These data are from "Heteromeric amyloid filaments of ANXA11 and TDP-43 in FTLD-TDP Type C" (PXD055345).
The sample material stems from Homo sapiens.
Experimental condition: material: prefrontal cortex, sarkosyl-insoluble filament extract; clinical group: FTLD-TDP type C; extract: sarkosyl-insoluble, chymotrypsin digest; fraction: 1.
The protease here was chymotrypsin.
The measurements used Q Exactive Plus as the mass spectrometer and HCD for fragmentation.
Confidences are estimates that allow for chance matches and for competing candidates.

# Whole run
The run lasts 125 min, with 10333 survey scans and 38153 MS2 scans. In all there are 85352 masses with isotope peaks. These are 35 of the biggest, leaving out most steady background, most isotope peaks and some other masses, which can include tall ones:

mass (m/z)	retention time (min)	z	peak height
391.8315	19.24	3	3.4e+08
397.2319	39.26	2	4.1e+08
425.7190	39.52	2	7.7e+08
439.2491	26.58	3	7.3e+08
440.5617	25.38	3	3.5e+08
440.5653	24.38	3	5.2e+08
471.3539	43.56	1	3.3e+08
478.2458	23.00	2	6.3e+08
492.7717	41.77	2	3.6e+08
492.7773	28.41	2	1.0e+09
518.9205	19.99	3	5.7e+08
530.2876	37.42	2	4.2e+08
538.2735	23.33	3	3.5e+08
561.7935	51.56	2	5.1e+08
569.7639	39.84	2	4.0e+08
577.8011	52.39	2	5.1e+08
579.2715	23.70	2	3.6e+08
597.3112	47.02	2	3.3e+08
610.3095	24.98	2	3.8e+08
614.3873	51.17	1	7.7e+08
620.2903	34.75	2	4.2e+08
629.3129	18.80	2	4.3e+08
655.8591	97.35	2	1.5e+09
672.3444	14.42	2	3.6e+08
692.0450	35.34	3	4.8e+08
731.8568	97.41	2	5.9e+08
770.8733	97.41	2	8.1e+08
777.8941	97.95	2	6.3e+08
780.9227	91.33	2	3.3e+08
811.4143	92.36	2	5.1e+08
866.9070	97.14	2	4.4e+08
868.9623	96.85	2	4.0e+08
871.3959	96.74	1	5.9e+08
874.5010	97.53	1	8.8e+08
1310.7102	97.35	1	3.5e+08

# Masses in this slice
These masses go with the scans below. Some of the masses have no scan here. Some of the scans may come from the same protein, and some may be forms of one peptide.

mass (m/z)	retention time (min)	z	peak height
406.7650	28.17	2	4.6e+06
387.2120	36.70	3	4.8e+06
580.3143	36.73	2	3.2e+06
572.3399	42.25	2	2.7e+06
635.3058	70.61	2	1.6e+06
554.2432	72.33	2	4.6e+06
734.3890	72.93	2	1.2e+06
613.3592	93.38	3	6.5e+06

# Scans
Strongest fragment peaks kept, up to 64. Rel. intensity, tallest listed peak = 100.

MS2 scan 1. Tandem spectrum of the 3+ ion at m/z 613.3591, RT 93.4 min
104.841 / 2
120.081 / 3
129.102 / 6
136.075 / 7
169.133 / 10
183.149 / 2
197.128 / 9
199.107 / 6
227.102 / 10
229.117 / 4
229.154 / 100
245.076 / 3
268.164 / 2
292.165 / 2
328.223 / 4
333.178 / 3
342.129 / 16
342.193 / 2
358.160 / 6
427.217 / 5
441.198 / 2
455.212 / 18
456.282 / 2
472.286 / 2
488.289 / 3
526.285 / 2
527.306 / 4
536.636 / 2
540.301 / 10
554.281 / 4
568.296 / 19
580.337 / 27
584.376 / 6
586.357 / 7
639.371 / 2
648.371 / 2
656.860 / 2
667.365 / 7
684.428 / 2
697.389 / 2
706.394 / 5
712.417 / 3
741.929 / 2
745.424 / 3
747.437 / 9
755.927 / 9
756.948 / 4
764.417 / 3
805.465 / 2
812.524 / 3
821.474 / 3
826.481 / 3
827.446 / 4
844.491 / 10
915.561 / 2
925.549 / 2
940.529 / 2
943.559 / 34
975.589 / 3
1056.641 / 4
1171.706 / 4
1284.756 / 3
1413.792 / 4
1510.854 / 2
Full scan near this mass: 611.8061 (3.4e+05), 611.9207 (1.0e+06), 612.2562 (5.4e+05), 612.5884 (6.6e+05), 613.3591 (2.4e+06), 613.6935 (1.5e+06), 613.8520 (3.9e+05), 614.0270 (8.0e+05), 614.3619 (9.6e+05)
Rank 1: VPEDLLPVYKEKVVPL, 0.99
Explained peaks: [(229.154, "y2"), (328.223, "y3"), (684.428, "y6"), (812.524, "y7"), (975.589, "y8"), (1171.706, "y10"), (586.357, "y10^2"), (756.948, "y13^2"), (821.474, "y14^2"), (580.337, "y15^3"), (197.128, "b2"), (441.198, "b4"), (554.281, "b5"), (667.365, "b6"), (764.417, "b7"), (706.394, "b12^2"), (1510.854, "b13"), (755.927, "b13^2"), (805.465, "b14^2"), (1056.641, "y9-H2O"), (697.389, "b12-H2O^2"), (169.133, "a2"), (526.285, "a5"), (639.371, "a6"), (199.107, "int. PE-CO"), (227.102, "int. PE"), (229.117, "int. DL"), (245.076, "int. ED"), (292.165, "int. YK"), (342.129, "int. PED"), (358.160, "int. EDL"), (455.212, "int. PEDL"), (456.282, "int. EKVV"), (488.289, "int. PVYK"), (568.296, "int. PEDLL"), (745.424, "int. PVYKEK"), (136.075, "imm(Y)")]

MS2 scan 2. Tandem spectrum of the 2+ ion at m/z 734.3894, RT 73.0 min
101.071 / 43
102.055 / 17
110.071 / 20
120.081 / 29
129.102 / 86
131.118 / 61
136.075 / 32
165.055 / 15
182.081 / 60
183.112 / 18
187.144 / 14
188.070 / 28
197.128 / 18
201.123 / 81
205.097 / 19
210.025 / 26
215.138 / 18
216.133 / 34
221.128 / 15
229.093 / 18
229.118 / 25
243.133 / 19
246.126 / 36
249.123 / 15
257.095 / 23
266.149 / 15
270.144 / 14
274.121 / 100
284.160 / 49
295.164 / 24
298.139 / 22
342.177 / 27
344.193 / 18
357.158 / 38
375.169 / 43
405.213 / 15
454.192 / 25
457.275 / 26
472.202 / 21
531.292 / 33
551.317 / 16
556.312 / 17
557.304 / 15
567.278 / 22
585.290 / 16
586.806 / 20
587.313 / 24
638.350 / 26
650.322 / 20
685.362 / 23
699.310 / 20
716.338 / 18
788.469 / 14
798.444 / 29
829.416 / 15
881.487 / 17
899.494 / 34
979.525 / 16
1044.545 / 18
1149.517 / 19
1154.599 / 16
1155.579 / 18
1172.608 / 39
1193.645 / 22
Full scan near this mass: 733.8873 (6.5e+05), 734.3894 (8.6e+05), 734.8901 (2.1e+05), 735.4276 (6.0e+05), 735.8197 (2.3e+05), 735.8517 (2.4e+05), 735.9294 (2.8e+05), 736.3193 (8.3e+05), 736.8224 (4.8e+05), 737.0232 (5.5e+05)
Rank 1: IC[+57.0215]TINNISKQIY at M+1, 0.99
Explained peaks: [(182.081, "y1"), (295.164, "y2"), (551.317, "y4"), (638.350, "y5"), (979.525, "y8"), (1193.645, "y10"), (274.121, "b2"), (375.169, "b3"), (716.338, "b6"), (829.416, "b7"), (1044.545, "b9"), (1172.608, "b10"), (586.806, "b10^2"), (405.213, "y3-H2O"), (357.158, "b3-H2O"), (699.310, "b6-NH3"), (1154.599, "b10-H2O"), (1155.579, "b10-NH3"), (246.126, "a2"), (342.177, "int. INN"), (344.193, "int. SKQ"), (457.275, "int. ISKQ"), (101.071, "imm(Q)"), (136.075, "imm(Y)"), (587.313, "b10^2 isotope")]

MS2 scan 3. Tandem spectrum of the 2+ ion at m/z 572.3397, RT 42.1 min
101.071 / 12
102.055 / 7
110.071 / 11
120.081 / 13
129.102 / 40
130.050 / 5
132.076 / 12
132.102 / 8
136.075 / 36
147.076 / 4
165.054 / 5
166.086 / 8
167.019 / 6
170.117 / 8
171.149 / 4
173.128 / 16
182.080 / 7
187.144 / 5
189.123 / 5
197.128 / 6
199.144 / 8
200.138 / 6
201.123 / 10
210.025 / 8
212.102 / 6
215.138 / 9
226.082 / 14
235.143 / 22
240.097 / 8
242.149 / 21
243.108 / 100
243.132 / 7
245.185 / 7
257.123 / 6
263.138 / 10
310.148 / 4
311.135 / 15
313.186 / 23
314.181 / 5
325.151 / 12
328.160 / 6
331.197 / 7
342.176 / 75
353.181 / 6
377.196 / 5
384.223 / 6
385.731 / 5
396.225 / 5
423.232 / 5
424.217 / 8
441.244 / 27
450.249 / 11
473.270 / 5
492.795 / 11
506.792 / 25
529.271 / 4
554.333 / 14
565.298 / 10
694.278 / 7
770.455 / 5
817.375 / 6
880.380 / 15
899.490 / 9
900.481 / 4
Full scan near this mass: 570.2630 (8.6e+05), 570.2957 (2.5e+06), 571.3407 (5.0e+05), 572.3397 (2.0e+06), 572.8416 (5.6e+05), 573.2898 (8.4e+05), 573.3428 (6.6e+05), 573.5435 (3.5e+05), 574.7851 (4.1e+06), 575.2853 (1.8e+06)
Rank 1: KERDLKEIL, 0.90
Explained peaks: [(132.102, "y1"), (245.185, "y2"), (529.271, "b4"), (770.455, "b6"), (385.731, "b6^2"), (899.490, "b7"), (450.249, "b7^2"), (506.792, "b8^2"), (441.244, "b7-H2O^2"), (102.055, "imm(E)")]

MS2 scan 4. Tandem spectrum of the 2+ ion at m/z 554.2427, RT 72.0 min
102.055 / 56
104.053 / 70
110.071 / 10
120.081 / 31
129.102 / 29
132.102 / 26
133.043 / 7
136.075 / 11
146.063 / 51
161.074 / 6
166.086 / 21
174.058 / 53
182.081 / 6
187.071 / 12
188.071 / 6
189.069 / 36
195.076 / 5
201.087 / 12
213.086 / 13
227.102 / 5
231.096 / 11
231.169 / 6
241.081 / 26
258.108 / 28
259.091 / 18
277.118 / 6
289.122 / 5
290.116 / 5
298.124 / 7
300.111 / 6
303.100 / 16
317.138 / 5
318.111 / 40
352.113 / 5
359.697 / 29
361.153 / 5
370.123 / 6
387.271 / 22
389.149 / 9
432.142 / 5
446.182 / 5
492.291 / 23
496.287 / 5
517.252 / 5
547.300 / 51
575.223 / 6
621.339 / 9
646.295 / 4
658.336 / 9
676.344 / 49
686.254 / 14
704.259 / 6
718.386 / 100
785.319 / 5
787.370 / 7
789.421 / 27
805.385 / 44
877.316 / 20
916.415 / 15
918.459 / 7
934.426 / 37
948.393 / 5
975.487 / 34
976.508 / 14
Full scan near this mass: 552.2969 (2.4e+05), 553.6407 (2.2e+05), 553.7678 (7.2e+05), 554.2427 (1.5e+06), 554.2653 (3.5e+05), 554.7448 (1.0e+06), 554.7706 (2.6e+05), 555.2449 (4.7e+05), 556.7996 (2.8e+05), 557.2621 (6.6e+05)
Rank 1: [+42.0106]-MEEEC[+57.0215]RVL, 0.99
Explained peaks: [(132.102, "y1"), (231.169, "y2"), (387.271, "y3"), (547.300, "y4"), (676.344, "y5"), (805.385, "y6"), (934.426, "y7"), (174.058, "b1"), (303.100, "b2"), (432.142, "b3"), (877.316, "b6"), (658.336, "y5-H2O"), (787.370, "y6-H2O"), (916.415, "y7-H2O"), (146.063, "a1"), (446.182, "int. EC[+57.0215]R"), (575.223, "int. EEC[+57.0215]R"), (102.055, "imm(E)"), (104.053, "imm(M)"), (133.043, "imm(C(cam))")]
Likely also present: MGEAPELRGF (2+), giving y1 166.086, b2 189.069, b3 318.111, b4 389.149, y4 492.291, y6 718.386, y7 789.421, y8 918.459, y9 975.487

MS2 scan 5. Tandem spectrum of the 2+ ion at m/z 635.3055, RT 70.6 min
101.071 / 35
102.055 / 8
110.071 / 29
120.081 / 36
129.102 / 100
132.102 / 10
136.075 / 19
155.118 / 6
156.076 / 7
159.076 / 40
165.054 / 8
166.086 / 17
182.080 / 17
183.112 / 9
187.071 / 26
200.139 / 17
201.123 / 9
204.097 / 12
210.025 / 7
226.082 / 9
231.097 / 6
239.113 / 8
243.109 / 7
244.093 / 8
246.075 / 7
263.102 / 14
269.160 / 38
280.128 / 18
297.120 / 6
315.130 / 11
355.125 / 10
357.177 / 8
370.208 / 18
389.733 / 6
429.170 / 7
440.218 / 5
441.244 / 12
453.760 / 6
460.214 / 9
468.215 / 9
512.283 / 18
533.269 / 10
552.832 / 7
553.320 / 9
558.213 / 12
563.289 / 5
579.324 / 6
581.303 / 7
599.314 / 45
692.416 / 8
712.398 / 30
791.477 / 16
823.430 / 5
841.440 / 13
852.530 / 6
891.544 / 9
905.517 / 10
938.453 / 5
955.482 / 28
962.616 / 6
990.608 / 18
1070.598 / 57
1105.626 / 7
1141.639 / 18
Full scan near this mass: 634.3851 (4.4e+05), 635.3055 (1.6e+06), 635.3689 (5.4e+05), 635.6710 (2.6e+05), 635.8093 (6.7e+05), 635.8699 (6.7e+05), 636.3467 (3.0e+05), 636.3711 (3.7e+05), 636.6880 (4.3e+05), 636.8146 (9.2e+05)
Rank 1: DAQNELSAATHL, 0.99
Explained peaks: [(132.102, "y1"), (269.160, "y2"), (370.208, "y3"), (441.244, "y4"), (512.283, "y5"), (599.314, "y6"), (712.398, "y7"), (841.440, "y8"), (955.482, "y9"), (187.071, "b2"), (315.130, "b3"), (429.170, "b4"), (558.213, "b5"), (581.303, "y6-H2O"), (823.430, "y8-H2O"), (938.453, "y9-NH3"), (533.269, "y10-H2O^2"), (297.120, "b3-H2O"), (159.076, "a2"), (357.177, "int. NEL"), (101.071, "imm(Q)"), (102.055, "imm(E)"), (110.071, "imm(H)")]
Likely also present: KAPIRPDIVNF (2+), giving y1 166.086, b2 200.139, y2 280.128, b8 891.544, b9 990.608, y9 1070.598, y10 1141.639

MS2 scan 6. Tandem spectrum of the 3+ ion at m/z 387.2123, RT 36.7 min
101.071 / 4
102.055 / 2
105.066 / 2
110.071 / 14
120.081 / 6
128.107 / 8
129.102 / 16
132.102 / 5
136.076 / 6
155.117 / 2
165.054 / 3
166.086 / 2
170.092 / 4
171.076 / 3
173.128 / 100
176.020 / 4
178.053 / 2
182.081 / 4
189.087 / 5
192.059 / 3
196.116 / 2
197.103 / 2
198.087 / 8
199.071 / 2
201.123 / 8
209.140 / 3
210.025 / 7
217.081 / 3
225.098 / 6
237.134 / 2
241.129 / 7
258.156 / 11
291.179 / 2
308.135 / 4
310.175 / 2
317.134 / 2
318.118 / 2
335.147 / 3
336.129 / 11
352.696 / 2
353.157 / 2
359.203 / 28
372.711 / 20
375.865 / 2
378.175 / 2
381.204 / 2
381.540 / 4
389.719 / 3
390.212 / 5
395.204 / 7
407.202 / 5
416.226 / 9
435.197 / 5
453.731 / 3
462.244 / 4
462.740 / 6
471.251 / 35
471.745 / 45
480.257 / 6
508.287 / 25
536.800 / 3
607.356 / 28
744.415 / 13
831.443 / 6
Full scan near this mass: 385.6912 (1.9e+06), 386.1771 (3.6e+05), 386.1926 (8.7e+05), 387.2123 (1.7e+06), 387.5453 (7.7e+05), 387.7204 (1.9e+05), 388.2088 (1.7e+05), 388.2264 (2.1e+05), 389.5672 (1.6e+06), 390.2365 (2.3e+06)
Rank 1: SIQSHVIRGY, 0.99
Explained peaks: [(182.081, "y1"), (395.204, "y3"), (508.287, "y4"), (607.356, "y5"), (744.415, "y6"), (372.711, "y6^2"), (831.443, "y7"), (416.226, "y7^2"), (480.257, "y8^2"), (536.800, "y9^2"), (201.123, "b2"), (378.175, "y3-NH3"), (471.251, "y8-H2O^2"), (471.745, "y8-NH3^2"), (173.128, "a2"), (381.204, "parent-H2O^3"), (381.540, "parent-NH3^3"), (197.103, "int. SH-CO"), (209.140, "int. HV-CO"), (225.098, "int. SH"), (237.134, "int. HV"), (335.147, "int. QSH-H2O"), (353.157, "int. QSH"), (101.071, "imm(Q)"), (110.071, "imm(H)"), (136.076, "imm(Y)")]

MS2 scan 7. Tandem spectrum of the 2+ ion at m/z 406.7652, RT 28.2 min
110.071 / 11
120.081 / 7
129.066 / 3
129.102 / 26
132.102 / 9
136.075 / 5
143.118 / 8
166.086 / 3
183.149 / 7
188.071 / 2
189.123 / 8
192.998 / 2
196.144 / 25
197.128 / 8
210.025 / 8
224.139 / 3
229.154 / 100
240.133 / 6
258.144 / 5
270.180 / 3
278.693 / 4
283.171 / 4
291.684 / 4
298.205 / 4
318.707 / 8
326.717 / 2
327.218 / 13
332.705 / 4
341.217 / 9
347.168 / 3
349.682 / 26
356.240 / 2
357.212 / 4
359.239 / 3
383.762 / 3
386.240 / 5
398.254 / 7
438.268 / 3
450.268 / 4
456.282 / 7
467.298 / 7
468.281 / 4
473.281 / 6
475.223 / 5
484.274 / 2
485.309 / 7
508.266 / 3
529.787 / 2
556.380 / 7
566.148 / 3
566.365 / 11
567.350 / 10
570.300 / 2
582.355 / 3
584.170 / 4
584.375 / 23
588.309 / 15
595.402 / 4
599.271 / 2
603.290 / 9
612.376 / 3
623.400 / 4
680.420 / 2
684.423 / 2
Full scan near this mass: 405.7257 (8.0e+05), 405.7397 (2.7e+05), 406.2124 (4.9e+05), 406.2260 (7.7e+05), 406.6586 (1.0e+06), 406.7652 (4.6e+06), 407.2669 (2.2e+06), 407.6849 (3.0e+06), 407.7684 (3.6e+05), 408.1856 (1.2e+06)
Against scan 1, this peptide measures about 1025.54 Da lighter. Recurring here: that scan's y2 and y6. Moved by the same mass: that scan's b13 to 485.309 (b4 here).
Rank 1: KEKVVPL, 0.98
Explained peaks: [(132.102, "y1"), (229.154, "y2"), (684.423, "y6"), (258.144, "b2"), (386.240, "b3"), (485.309, "b4"), (584.375, "b5"), (341.217, "b6^2"), (240.133, "b2-H2O"), (467.298, "b4-H2O"), (468.281, "b4-NH3"), (566.365, "b5-H2O"), (567.350, "b5-NH3"), (332.705, "b6-NH3^2"), (556.380, "a5"), (398.254, "parent-NH3^2"), (197.128, "int. VP"), (357.212, "int. EKV"), (456.282, "int. EKVV")]

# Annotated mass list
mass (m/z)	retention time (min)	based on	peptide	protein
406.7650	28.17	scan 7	KEKVVPL	PDXK (or a close relative)
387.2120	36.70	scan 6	SIQSHVIRGY	PDXK
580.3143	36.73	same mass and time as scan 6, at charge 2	SIQSHVIRGY	PDXK
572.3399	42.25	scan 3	KERDLKEIL	APPL1
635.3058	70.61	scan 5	DAQNELSAATHL	APPL1
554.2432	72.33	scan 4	[+42.0106]-MEEEC[+57.0215]RVL	PDXK
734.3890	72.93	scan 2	IC[+57.0215]TINNISKQIY at M+1	APPL1
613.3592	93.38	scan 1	VPEDLLPVYKEKVVPL	PDXK

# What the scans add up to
- Scans 1, 4, 6 and 7: 4 peptides of Pyridoxal kinase (PDXK, O00764). These scans cover residues 1-18 and 128-143 of its 312 residues. 1 of the peptides could also come from a close relative.
- Scans 2, 3 and 5: 3 peptides of DCC-interacting protein 13-alpha (APPL1, Q9UKG1). These scans cover residues 49-60, 119-127 and 367-378 of its 709 residues.